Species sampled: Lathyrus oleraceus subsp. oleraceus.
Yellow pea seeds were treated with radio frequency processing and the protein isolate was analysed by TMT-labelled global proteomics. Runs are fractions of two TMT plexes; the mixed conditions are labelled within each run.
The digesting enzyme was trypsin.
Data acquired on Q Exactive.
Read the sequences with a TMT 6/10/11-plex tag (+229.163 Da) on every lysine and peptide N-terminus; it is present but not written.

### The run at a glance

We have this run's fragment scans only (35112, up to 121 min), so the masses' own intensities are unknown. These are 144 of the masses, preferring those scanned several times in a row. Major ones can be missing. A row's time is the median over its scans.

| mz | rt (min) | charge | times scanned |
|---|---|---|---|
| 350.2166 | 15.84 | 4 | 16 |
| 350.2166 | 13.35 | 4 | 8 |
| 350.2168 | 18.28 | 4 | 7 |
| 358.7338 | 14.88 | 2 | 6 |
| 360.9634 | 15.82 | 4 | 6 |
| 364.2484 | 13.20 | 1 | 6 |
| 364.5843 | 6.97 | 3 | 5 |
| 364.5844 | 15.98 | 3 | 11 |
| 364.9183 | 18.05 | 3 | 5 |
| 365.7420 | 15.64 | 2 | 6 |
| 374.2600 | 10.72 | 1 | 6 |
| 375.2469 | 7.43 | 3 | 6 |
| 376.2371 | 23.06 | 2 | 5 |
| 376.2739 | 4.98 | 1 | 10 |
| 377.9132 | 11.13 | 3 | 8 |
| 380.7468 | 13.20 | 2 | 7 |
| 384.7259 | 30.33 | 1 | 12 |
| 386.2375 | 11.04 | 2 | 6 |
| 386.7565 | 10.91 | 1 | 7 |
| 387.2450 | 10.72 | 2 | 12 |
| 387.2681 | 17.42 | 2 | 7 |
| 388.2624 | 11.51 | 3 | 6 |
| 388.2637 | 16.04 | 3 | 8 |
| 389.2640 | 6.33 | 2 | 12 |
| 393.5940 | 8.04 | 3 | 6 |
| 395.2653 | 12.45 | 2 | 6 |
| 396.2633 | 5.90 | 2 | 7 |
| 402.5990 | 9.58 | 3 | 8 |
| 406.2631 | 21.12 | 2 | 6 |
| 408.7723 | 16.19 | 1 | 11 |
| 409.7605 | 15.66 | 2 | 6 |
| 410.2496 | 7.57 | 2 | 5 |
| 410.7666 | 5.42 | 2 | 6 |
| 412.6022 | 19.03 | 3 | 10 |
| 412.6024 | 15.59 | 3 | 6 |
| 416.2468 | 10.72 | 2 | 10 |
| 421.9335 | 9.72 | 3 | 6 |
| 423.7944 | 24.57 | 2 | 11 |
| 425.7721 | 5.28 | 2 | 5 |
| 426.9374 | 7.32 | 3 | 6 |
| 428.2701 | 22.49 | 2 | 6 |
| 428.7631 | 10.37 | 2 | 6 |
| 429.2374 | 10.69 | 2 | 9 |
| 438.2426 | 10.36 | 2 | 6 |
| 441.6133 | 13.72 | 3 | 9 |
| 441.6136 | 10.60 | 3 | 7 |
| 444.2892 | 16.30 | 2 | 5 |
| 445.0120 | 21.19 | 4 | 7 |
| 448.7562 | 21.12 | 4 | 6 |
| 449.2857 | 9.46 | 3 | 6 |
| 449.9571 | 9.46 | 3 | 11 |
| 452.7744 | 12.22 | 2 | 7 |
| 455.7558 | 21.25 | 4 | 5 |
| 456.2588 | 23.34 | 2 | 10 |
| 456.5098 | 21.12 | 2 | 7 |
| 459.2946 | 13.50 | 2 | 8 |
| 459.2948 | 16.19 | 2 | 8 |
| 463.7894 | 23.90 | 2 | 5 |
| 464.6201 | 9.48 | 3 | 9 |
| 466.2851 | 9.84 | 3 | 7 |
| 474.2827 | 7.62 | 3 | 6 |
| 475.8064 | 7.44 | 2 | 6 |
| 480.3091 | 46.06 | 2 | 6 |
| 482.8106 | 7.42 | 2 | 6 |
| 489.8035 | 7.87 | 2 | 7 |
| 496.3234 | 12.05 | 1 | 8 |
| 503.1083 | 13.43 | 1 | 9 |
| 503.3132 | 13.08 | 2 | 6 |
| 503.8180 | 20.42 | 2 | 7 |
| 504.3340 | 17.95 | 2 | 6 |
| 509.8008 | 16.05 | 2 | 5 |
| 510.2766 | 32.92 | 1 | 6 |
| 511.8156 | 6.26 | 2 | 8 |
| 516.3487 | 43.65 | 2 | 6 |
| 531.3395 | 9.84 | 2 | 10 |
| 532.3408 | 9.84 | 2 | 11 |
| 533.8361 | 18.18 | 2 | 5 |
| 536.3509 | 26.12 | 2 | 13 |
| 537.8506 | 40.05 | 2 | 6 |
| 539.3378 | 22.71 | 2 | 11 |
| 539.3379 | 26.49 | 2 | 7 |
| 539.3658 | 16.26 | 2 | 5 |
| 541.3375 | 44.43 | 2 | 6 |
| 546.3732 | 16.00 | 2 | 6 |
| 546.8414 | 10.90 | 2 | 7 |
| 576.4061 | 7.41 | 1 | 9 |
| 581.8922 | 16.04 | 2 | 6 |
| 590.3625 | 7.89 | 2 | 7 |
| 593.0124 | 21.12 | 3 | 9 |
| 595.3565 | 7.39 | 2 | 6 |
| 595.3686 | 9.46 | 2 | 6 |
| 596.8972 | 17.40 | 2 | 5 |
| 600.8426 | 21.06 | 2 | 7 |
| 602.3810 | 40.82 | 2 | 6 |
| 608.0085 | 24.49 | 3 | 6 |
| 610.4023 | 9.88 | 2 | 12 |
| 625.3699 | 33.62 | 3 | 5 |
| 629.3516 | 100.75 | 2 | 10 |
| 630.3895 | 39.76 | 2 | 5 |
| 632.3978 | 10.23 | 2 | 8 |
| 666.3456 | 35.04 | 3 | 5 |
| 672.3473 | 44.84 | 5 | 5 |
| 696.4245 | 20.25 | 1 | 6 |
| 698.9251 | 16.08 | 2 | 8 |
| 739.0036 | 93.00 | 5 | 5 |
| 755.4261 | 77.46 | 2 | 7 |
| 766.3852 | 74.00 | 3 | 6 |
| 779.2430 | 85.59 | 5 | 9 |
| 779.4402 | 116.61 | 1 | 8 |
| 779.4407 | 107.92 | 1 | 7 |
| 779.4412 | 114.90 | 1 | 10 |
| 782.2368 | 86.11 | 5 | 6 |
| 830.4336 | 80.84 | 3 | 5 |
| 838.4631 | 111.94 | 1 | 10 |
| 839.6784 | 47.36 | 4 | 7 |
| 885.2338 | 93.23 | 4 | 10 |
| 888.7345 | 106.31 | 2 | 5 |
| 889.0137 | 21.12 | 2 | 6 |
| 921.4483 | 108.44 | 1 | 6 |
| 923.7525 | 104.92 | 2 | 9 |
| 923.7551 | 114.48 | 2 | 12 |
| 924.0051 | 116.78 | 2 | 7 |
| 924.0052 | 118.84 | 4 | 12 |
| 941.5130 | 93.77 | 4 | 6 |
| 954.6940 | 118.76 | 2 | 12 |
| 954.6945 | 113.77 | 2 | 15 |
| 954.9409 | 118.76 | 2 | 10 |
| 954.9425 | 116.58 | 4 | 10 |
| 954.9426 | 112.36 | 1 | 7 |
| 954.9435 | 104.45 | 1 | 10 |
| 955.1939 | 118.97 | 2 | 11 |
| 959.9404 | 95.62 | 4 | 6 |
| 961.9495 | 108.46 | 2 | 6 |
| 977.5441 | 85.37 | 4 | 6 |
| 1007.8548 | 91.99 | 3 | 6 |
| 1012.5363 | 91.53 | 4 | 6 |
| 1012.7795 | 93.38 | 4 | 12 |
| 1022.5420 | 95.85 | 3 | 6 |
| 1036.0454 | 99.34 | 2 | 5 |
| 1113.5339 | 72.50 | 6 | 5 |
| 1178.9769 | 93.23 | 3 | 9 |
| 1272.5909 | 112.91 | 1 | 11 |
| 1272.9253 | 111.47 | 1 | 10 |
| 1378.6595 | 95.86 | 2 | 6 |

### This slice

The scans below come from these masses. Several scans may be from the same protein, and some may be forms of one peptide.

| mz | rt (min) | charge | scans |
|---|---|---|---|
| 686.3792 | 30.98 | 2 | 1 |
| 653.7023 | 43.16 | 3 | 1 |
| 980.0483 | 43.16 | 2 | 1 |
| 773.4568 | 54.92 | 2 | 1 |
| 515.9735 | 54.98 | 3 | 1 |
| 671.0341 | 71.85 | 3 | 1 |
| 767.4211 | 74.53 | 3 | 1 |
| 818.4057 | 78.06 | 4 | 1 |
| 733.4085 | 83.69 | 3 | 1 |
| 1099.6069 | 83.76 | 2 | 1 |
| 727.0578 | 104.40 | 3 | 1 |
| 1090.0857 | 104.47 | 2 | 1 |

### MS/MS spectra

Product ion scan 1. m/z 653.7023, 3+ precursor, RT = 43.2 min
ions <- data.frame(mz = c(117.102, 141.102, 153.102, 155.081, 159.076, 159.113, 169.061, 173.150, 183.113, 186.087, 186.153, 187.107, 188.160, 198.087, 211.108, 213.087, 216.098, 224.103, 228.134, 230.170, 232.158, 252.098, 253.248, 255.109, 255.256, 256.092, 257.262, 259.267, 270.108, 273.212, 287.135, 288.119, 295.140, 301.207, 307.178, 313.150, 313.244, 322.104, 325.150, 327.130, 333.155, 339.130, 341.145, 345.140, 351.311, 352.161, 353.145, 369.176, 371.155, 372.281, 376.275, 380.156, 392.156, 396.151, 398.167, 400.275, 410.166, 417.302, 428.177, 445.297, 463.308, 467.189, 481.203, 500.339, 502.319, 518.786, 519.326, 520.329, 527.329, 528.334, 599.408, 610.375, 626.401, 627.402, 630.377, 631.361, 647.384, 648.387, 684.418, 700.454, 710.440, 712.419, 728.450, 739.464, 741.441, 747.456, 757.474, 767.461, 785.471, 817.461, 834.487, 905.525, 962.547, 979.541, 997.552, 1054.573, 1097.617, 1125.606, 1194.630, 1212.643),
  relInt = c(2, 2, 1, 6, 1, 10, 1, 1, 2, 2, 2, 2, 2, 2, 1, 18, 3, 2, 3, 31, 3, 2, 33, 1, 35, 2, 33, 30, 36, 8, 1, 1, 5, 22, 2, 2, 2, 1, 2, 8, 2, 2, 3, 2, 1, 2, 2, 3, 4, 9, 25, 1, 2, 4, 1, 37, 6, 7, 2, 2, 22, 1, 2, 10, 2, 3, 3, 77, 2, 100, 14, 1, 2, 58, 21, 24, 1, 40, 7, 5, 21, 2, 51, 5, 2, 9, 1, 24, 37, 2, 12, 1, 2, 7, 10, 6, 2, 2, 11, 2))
Peaks accounted for: 376.28 y1, 463.31 y2, 232.16 y2(2+), 520.33 y3, 648.39 y4, 747.46 y5, 834.49 y6, 905.53 y7, 962.55 y8, 301.21 b1, 400.28 b2, 528.33 b3, 627.40 b4, 728.45 b5, 785.47 b6, 997.55 b8, 1054.57 b9, 1125.61 b10, 1212.64 b11, 445.30 y2-18, 502.32 y3-18, 630.38 y4-18, 631.36 y4-17, 817.46 y6-17, 610.38 b4-17, 710.44 b5-18, 767.46 b6-18, 979.54 b8-18, 1194.63 b11-18, 273.21 a1, 372.28 a2, 500.34 a3, 599.41 a4, 700.45 a5, 757.47 a6, 1097.62 a10, 155.08 GP internal, 159.08 TG internal, 159.11 SV-28 internal, 186.09 QG internal, 187.11 SV internal, 198.09 GAS-18 internal, 213.09 PD internal, 216.10 GAS internal, 228.13 VQ internal, 270.11 GPD internal, 327.13 GPDG internal, 341.15 PDGA internal, 371.16 TGPD internal, 428.18 PDGAS internal, 230.17 tag ion
Best match: AVQVTGPDGASVQGSK - 0.99

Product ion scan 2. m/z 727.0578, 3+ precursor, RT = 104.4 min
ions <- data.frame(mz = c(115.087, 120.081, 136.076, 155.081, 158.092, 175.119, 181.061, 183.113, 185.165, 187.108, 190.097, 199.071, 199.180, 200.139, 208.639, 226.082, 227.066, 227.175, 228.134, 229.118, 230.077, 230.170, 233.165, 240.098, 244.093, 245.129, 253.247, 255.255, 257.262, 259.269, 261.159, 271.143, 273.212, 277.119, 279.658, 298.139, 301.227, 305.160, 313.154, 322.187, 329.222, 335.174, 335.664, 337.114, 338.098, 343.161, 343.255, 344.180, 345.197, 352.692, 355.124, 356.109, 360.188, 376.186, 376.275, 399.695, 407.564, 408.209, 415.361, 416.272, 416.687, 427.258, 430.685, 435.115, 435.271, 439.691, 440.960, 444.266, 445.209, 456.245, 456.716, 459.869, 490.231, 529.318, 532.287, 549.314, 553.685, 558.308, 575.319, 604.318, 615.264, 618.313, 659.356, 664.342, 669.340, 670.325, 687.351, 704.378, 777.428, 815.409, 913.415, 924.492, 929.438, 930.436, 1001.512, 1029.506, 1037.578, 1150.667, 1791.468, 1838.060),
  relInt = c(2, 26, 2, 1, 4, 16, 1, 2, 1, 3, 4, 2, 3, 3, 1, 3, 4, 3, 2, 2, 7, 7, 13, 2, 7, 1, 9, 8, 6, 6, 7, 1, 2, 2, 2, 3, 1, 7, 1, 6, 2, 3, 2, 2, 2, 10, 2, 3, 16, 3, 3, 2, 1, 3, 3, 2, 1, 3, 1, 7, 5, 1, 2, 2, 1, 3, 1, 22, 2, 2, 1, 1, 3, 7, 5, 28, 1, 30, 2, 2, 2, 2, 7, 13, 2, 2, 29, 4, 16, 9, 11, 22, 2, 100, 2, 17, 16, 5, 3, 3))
Peaks accounted for: 175.12 y1, 322.19 y2, 435.27 y3, 549.31 y4, 664.34 y5, 777.43 y6, 924.49 y7, 1037.58 y8, 1150.67 y9, 345.20 b1, 444.27 b2, 558.31 b3, 687.35 b4, 815.41 b5, 930.44 b6, 1029.51 b7, 158.09 y1-17, 305.16 y2-17, 532.29 y4-17, 669.34 b4-18, 670.33 b4-17, 913.42 b6-17, 416.27 a2, 659.36 a4, 1001.51 a7, 199.18 LL-28 internal, 200.14 NI-28 internal, 226.08 NE-18 internal, 227.18 LL internal, 228.13 NI internal, 229.12 ID internal, 230.08 DN internal, 233.17 LF-28 internal, 244.09 NE internal, 261.16 LF internal, 343.16 VNE internal, 376.19 FID internal, 456.25 QDVL internal, 490.23 FIDN internal, 120.08 immonium F, 230.17 tag ion
Best match: DVNEQDVLLFIDNIFR - 0.99

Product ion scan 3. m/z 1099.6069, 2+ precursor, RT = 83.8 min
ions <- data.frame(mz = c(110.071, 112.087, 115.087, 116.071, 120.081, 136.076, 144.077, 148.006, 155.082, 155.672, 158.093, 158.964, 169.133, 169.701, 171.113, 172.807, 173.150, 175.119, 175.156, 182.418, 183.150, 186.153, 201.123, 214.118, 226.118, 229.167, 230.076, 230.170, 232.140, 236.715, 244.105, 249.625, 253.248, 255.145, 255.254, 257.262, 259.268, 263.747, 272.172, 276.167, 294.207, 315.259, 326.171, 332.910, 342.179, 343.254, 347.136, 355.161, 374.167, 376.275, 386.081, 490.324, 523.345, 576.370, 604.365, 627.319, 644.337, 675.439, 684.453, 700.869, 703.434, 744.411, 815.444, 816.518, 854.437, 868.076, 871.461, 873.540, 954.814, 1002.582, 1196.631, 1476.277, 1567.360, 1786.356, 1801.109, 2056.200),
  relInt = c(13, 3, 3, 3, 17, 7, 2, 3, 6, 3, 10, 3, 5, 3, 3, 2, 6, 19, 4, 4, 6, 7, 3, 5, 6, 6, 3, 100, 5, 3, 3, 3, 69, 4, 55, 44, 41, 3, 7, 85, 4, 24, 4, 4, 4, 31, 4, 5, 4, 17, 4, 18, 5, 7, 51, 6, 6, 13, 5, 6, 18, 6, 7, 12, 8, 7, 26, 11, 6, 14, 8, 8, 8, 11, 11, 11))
Peaks accounted for: 175.12 y1, 276.17 y2, 644.34 y6, 871.46 y8, 1196.63 y11, 343.25 b1, 490.32 b2, 604.37 b3, 703.43 b4, 816.52 b5, 873.54 b6, 1002.58 b7, 158.09 y1-17, 374.17 y3-17, 854.44 y8-17, 315.26 a1, 576.37 a3, 675.44 a4, 326.17 PID internal, 112.09 immonium R-17, 120.08 immonium F, 230.17 tag ion
Best match: IFNVLGEPIDNLGPVDTR - 0.99

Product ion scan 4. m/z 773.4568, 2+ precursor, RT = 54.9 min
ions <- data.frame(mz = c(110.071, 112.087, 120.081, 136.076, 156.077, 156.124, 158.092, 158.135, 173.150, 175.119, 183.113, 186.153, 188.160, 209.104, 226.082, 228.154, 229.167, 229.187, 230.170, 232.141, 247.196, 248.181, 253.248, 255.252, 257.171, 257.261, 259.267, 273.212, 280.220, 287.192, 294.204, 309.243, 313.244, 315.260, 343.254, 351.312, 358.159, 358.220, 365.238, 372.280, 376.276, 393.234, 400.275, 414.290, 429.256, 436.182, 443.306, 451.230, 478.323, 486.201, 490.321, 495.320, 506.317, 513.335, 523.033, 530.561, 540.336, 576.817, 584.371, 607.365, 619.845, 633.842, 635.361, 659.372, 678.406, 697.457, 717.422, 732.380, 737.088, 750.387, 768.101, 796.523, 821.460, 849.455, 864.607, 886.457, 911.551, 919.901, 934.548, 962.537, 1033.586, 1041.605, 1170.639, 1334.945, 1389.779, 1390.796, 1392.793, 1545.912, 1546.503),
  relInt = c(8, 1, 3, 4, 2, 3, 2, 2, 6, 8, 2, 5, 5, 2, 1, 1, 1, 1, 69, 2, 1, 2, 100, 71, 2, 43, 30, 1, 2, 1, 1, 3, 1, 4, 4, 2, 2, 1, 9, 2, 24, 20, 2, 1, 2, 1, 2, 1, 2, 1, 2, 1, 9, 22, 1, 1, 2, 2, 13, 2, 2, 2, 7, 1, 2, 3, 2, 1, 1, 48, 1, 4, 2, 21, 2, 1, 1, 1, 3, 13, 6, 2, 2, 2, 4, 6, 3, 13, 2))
Peaks accounted for: 376.28 y1, 513.34 y2, 584.37 y3, 697.46 y4, 796.52 y5, 911.55 y6, 393.23 b1, 506.32 b2, 635.36 b3, 750.39 b4, 849.46 b5, 962.54 b6, 1033.59 b7, 1170.64 b8, 495.32 y2-18, 732.38 b4-18, 576.82 b8-18(2+), 365.24 a1, 478.32 a2, 607.37 a3, 821.46 a5, 934.55 a6, 1545.91 p, 358.16 LED internal, 110.07 immonium H, 136.08 immonium Y, 230.17 tag ion
Best match: YLEDVLAHK - 0.99

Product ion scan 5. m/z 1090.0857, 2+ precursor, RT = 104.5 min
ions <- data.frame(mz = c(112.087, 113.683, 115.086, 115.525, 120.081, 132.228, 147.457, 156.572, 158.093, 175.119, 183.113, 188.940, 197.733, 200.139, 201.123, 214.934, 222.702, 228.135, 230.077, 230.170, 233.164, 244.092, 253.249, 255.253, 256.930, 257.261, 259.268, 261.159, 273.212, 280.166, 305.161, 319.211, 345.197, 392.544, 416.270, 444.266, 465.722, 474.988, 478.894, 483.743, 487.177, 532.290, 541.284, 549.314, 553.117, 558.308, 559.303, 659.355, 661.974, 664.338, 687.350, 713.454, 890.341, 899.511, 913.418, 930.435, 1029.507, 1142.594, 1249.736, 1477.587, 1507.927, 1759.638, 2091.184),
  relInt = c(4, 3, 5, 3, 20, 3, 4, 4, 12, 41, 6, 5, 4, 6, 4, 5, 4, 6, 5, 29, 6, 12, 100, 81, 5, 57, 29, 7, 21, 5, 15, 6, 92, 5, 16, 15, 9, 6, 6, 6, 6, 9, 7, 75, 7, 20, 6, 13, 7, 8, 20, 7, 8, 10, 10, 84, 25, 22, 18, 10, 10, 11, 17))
Same neutral mass as scan 2, in a different charge state and at about the same time. Recurring here: scan 2's b2, b3, b4, b6, b7, y1, y4 and y5.
Peaks accounted for: 175.12 y1, 549.31 y4, 664.34 y5, 1249.74 y10, 345.20 b1, 444.27 b2, 558.31 b3, 687.35 b4, 930.44 b6, 1029.51 b7, 1142.59 b8, 158.09 y1-17, 305.16 y2-17, 532.29 y4-17, 541.28 b3-17, 416.27 a2, 659.36 a4, 200.14 NI-28 internal, 228.14 NI internal, 230.08 DN internal, 233.16 LF-28 internal, 244.09 NE internal, 261.16 LF internal, 487.18 NEQD internal, 112.09 immonium R-17, 120.08 immonium F, 230.17 tag ion
Best match: DVNEQDVLLFIDNIFR - 0.99

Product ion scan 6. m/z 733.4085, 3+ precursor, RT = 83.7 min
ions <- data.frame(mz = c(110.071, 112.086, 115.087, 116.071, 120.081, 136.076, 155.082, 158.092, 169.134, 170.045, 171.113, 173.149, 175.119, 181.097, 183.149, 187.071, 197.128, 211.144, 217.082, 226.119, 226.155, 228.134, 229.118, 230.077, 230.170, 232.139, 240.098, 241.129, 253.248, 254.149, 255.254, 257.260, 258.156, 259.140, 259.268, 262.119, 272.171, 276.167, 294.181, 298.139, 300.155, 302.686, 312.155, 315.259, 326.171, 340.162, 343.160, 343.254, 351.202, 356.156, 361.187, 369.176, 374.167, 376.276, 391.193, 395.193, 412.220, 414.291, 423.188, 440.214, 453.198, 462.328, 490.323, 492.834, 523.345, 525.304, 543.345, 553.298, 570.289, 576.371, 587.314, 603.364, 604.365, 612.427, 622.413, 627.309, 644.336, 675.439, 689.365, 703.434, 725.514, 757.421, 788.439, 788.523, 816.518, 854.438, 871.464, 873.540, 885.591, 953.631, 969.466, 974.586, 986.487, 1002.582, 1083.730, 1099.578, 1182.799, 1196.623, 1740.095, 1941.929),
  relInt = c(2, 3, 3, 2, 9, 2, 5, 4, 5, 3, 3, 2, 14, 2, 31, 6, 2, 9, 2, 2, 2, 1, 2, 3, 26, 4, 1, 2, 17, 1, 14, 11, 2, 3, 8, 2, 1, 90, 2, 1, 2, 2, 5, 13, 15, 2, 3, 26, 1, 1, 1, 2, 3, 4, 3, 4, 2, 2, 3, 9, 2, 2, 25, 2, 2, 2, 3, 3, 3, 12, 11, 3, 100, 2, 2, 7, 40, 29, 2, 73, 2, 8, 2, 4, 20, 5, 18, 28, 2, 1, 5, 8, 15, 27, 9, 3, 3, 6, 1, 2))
The same neutral mass as scan 3, in a different charge state and at about the same time. The peaks in common include scan 3's b5, b6, b7, y1, y2, y6, y8 and y11.
Peaks accounted for: 175.12 y1, 276.17 y2, 391.19 y3, 587.31 y5, 644.34 y6, 757.42 y7, 871.46 y8, 986.49 y9, 1099.58 y10, 1196.62 y11, 343.25 b1, 490.32 b2, 604.37 b3, 703.43 b4, 816.52 b5, 873.54 b6, 1002.58 b7, 158.09 y1-17, 258.16 y2-18, 259.14 y2-17, 374.17 y3-17, 570.29 y5-17, 627.31 y6-17, 854.44 y8-17, 969.47 y9-17, 315.26 a1, 462.33 a2, 576.37 a3, 675.44 a4, 788.52 a5, 974.59 a7, 155.08 GP internal, 169.13 PV-28 internal, 171.11 LG internal, 183.15 PI-28 internal, 187.07 GE internal, 197.13 PV internal, 211.14 PI internal, 217.08 DT internal, 228.13 NL internal, 229.12 ID internal, 230.08 DN internal, 254.15 GPV internal, 262.12 FN internal, 300.16 LGE internal, 312.16 PVD internal, 326.17 PID internal, 343.16 IDN internal, 361.19 FNV internal, 369.18 GPVD internal, 440.21 PIDN internal, 553.30 PIDNL internal, 112.09 immonium R-17, 120.08 immonium F, 230.17 tag ion
Best match: IFNVLGEPIDNLGPVDTR - 0.99

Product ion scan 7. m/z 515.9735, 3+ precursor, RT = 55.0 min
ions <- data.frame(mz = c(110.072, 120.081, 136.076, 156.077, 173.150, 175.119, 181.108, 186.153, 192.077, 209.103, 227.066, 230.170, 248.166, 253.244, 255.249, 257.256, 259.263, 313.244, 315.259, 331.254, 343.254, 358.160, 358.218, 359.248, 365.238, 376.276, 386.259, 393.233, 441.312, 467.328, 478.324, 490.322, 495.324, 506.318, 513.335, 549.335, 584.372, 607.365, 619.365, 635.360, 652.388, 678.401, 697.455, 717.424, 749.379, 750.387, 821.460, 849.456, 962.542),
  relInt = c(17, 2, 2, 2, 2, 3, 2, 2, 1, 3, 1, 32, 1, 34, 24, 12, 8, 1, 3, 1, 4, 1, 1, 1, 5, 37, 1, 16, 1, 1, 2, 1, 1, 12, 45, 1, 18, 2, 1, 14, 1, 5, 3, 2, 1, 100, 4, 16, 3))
The same neutral mass as scan 4, at another charge and at about the same time. The peaks in common include scan 4's b3, b4, b5, b6, y1, y2, y3 and y4.
Peaks accounted for: 376.28 y1, 513.34 y2, 584.37 y3, 697.46 y4, 393.23 b1, 506.32 b2, 635.36 b3, 750.39 b4, 849.46 b5, 962.54 b6, 359.25 y1-17, 495.32 y2-18, 365.24 a1, 478.32 a2, 607.37 a3, 821.46 a5, 181.11 AH-28 internal, 209.10 AH internal, 358.16 LED internal, 110.07 immonium H, 136.08 immonium Y, 230.17 tag ion
Best match: YLEDVLAHK - 0.99

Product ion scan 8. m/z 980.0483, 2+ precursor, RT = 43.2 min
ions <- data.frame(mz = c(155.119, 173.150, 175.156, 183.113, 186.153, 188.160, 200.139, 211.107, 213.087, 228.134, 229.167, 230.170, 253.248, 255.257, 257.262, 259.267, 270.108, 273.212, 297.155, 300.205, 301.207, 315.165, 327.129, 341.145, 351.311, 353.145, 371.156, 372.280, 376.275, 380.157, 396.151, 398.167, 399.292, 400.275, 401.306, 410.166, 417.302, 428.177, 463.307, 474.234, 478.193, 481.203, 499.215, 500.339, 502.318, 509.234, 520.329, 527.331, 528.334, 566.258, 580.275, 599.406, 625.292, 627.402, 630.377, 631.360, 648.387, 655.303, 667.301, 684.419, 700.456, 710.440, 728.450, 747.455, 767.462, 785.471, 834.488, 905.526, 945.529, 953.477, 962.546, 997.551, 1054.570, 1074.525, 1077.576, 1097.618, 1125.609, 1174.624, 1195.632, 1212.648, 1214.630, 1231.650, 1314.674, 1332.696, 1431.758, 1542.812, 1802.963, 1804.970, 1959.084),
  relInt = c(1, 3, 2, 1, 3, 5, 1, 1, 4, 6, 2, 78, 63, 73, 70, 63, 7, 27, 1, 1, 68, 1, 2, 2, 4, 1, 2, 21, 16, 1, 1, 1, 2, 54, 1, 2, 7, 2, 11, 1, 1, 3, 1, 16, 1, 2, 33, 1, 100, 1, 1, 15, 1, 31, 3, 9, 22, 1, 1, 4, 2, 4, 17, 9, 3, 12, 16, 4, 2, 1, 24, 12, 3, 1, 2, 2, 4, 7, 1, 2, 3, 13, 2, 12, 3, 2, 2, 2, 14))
The same neutral mass as scan 1, in a different charge state and at about the same time. The peaks in common include that scan's y1, y2, y3, y4, y5, y6, y7 and y8.
Peaks accounted for: 376.28 y1, 463.31 y2, 520.33 y3, 648.39 y4, 747.46 y5, 834.49 y6, 905.53 y7, 962.55 y8, 1077.58 y9, 1174.62 y10, 1231.65 y11, 1332.70 y12, 1431.76 y13, 301.21 b1, 400.28 b2, 528.33 b3, 627.40 b4, 728.45 b5, 785.47 b6, 997.55 b8, 1054.57 b9, 1125.61 b10, 1212.65 b11, 502.32 y3-18, 630.38 y4-18, 631.36 y4-17, 1214.63 y11-17, 1314.67 y12-18, 710.44 b5-18, 767.46 b6-18, 273.21 a1, 372.28 a2, 500.34 a3, 599.41 a4, 700.46 a5, 1097.62 a10, 1959.08 p, 200.14 VQ-28 internal, 213.09 PD internal, 228.13 VQ internal, 270.11 GPD internal, 297.16 SVQ-18 internal, 315.17 SVQ internal, 327.13 GPDG internal, 341.15 PDGA internal, 371.16 TGPD internal, 428.18 PDGAS internal, 230.17 tag ion
Best match: AVQVTGPDGASVQGSK - 0.99

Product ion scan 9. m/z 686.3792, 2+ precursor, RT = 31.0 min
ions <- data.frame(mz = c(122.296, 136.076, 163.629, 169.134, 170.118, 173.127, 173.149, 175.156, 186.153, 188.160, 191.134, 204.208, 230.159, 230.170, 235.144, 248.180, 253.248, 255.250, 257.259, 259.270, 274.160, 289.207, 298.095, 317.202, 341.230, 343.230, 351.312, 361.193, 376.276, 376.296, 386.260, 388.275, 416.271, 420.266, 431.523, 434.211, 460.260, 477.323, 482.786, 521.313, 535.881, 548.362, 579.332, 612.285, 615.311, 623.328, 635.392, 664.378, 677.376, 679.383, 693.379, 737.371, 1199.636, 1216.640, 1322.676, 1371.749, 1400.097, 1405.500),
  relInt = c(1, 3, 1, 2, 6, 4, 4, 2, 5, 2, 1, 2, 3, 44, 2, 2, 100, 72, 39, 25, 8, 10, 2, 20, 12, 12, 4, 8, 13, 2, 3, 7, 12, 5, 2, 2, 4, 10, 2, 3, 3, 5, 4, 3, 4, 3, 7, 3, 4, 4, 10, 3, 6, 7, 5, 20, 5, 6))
Peaks accounted for: none
Best match: unknown

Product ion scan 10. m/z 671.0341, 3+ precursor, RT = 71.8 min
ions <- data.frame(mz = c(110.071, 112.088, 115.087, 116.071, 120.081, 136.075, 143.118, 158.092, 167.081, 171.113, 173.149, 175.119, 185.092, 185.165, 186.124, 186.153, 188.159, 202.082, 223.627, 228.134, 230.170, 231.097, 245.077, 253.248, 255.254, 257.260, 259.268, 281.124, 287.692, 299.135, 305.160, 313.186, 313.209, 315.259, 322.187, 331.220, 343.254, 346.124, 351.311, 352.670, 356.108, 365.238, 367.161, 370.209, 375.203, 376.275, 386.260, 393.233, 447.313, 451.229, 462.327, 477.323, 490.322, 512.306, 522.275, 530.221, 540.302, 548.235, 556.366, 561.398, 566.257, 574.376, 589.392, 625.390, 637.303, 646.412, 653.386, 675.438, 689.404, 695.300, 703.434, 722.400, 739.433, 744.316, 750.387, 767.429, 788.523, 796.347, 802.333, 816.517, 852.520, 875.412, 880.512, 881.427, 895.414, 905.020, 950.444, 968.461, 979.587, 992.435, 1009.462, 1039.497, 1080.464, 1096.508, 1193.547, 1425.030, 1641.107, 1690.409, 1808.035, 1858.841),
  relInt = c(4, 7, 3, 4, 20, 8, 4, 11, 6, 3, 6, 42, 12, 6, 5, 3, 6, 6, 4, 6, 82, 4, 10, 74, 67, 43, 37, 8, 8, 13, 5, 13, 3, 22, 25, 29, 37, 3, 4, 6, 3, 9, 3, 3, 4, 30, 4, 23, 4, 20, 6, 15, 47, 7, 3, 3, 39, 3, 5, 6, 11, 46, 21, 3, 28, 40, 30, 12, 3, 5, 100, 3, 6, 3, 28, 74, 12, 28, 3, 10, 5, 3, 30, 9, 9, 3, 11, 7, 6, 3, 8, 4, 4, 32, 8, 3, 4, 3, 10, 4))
Peaks accounted for: 175.12 y1, 322.19 y2, 451.23 y3, 566.26 y4, 695.30 y5, 796.35 y6, 895.41 y7, 1009.46 y8, 1193.55 y10, 343.25 b1, 490.32 b2, 589.39 b3, 646.41 b4, 703.43 b5, 816.52 b6, 158.09 y1-17, 305.16 y2-17, 992.44 y8-17, 315.26 a1, 462.33 a2, 561.40 a3, 675.44 a5, 788.52 a6, 228.13 GGI internal, 281.12 PSN-18 internal, 299.14 PSN internal, 346.12 TED internal, 112.09 immonium R-17, 120.08 immonium F, 230.17 tag ion
Best match: IFVGGIPSNVTEDEFR at M+2 - 0.90

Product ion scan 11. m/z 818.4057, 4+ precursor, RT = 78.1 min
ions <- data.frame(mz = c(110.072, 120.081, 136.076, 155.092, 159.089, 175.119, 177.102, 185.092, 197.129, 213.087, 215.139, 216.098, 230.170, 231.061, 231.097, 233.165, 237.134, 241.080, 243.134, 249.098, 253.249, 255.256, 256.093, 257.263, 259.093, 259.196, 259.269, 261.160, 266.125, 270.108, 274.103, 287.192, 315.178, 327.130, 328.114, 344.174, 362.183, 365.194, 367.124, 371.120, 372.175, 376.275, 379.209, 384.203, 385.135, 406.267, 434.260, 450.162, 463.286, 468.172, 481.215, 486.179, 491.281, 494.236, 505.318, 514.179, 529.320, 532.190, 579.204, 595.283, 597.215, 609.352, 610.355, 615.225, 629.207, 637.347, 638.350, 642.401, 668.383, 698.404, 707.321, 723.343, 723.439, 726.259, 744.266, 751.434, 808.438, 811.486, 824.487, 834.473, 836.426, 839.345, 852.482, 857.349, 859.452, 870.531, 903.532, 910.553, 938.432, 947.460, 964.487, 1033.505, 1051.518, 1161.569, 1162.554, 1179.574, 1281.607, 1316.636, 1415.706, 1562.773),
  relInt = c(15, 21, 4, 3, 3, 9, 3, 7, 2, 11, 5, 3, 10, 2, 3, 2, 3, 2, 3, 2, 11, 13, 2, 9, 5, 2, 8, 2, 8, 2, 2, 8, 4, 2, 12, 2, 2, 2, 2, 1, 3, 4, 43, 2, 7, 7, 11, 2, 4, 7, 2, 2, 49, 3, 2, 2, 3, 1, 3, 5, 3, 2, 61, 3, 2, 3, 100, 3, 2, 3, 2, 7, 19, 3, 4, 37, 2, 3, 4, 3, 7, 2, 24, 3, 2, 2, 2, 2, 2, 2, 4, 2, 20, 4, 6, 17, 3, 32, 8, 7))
Peaks accounted for: 175.12 y1, 379.21 y3, 494.24 y4, 595.28 y5, 723.34 y6, 836.43 y7, 964.49 y8, 1051.52 y9, 1316.64 y11, 1415.71 y12, 1562.77 y13, 287.19 b1, 434.26 b2, 491.28 b3, 638.35 b4, 751.43 b5, 852.48 b6, 362.18 y3-17, 947.46 y8-17, 1033.51 y9-18, 1162.55 y10-17, 834.47 b6-18, 1161.57 b9-18, 259.20 a1, 406.27 a2, 463.29 a3, 610.36 a4, 723.44 a5, 824.49 a6, 185.09 PD-28 internal, 197.13 IT-18 internal, 213.09 PD internal, 215.14 IT internal, 216.10 QS internal, 231.06 DD internal, 231.10 TE internal, 233.17 FI-28 internal, 237.13 VH internal, 241.08 EE-18 internal, 243.13 EL internal, 256.09 DGT-18 internal, 259.09 EE internal, 261.16 FI internal, 266.13 HQ internal, 274.10 DGT internal, 328.11 PDD internal, 365.19 VHQ internal, 372.18 EEL internal, 384.20 FVH internal, 385.14 PDDG internal, 481.22 HQSQ internal, 486.18 PDDGT internal, 615.23 PDDGTE internal, 110.07 immonium H, 120.08 immonium F, 230.17 tag ion
Best match: GFGFITPDDGTEELFVHQSQIQTDGFR - 0.99

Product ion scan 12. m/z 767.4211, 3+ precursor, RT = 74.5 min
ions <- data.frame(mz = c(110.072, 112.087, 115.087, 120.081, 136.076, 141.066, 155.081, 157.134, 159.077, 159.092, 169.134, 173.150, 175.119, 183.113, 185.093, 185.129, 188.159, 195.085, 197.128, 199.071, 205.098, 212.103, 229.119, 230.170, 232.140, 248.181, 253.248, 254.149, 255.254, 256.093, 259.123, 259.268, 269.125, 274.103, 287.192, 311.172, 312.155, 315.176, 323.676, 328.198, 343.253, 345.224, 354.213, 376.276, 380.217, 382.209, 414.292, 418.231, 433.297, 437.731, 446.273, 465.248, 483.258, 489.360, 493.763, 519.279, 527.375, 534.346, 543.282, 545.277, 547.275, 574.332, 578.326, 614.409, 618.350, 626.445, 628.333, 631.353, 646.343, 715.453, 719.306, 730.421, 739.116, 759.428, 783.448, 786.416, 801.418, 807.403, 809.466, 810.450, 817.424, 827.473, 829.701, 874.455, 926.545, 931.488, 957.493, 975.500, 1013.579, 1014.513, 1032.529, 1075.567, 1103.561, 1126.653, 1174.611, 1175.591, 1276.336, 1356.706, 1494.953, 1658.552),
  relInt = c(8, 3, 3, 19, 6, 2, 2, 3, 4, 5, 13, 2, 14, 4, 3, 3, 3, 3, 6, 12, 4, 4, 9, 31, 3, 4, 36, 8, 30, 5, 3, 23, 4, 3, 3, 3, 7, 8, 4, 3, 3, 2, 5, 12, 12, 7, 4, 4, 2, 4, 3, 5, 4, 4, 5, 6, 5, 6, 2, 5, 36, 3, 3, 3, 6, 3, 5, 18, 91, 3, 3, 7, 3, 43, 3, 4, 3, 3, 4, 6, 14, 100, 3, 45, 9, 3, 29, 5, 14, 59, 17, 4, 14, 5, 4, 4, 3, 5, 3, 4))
Peaks accounted for: 175.12 y1, 232.14 y2, 345.22 y3, 446.27 y4, 574.33 y6, 631.35 y7, 730.42 y8, 827.47 y9, 926.55 y10, 1013.58 y11, 1126.65 y12, 287.19 b1, 418.23 b2, 547.28 b3, 646.34 b4, 759.43 b5, 874.46 b6, 975.50 b7, 1032.53 b8, 1103.56 b9, 328.20 y3-17, 809.47 y9-18, 810.45 y9-17, 628.33 b4-18, 957.49 b7-18, 1014.51 b8-18, 1356.71 b12-18, 519.28 a3, 618.35 a4, 1075.57 a9, 141.07 TG-18 internal, 157.13 AL-28 internal, 159.08 TG internal, 169.13 VP-28 internal, 185.13 AL internal, 197.13 VP internal, 229.12 EV internal, 254.15 PVG internal, 256.09 DTG-18 internal, 274.10 DTG internal, 311.17 PVGG internal, 382.21 PVGGA internal, 483.26 PVGGAT internal, 112.09 immonium R-17, 230.17 tag ion
Best match: GMEVIDTGAALSVPVGGATLGR - 0.99

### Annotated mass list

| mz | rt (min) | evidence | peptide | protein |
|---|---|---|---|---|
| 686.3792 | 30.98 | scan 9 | unlabelled | - |
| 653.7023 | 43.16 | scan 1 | AVQVTGPDGASVQGSK | Uncharacterized protein (A0A9D4VQJ5) |
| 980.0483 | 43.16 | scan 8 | AVQVTGPDGASVQGSK | Uncharacterized protein (A0A9D4VQJ5) |
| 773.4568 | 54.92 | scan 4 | YLEDVLAHK | 60S ribosomal protein L17B (A0A9D4WR25) |
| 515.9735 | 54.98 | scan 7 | YLEDVLAHK | 60S ribosomal protein L17B (A0A9D4WR25) |
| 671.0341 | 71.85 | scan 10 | IFVGGIPSNVTEDEFR at M+2 | RRM domain-containing protein (A0A9D5BER9) |
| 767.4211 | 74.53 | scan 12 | GMEVIDTGAALSVPVGGATLGR | atpB |
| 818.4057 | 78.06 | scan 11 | GFGFITPDDGTEELFVHQSQIQTDGFR | Uncharacterized protein (A0A9D4VQJ5) |
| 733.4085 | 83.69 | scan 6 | IFNVLGEPIDNLGPVDTR | atpB |
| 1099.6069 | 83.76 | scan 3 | IFNVLGEPIDNLGPVDTR | atpB |
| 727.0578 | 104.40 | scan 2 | DVNEQDVLLFIDNIFR | atpB |
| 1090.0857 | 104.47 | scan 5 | DVNEQDVLLFIDNIFR | atpB |

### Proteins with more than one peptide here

- Scans 1, 8 and 11: 2 peptides of Uncharacterized protein (KIW84_073946, A0A9D4VQJ5). These scans cover residues 17-43 and 65-80 of its 207 residues.
- Scans 2, 3, 5, 6 and 12: 3 peptides of ATP synthase subunit beta, chloroplastic (atpB, P05037). These scans cover residues 88-127 and 262-277 of its 491 residues.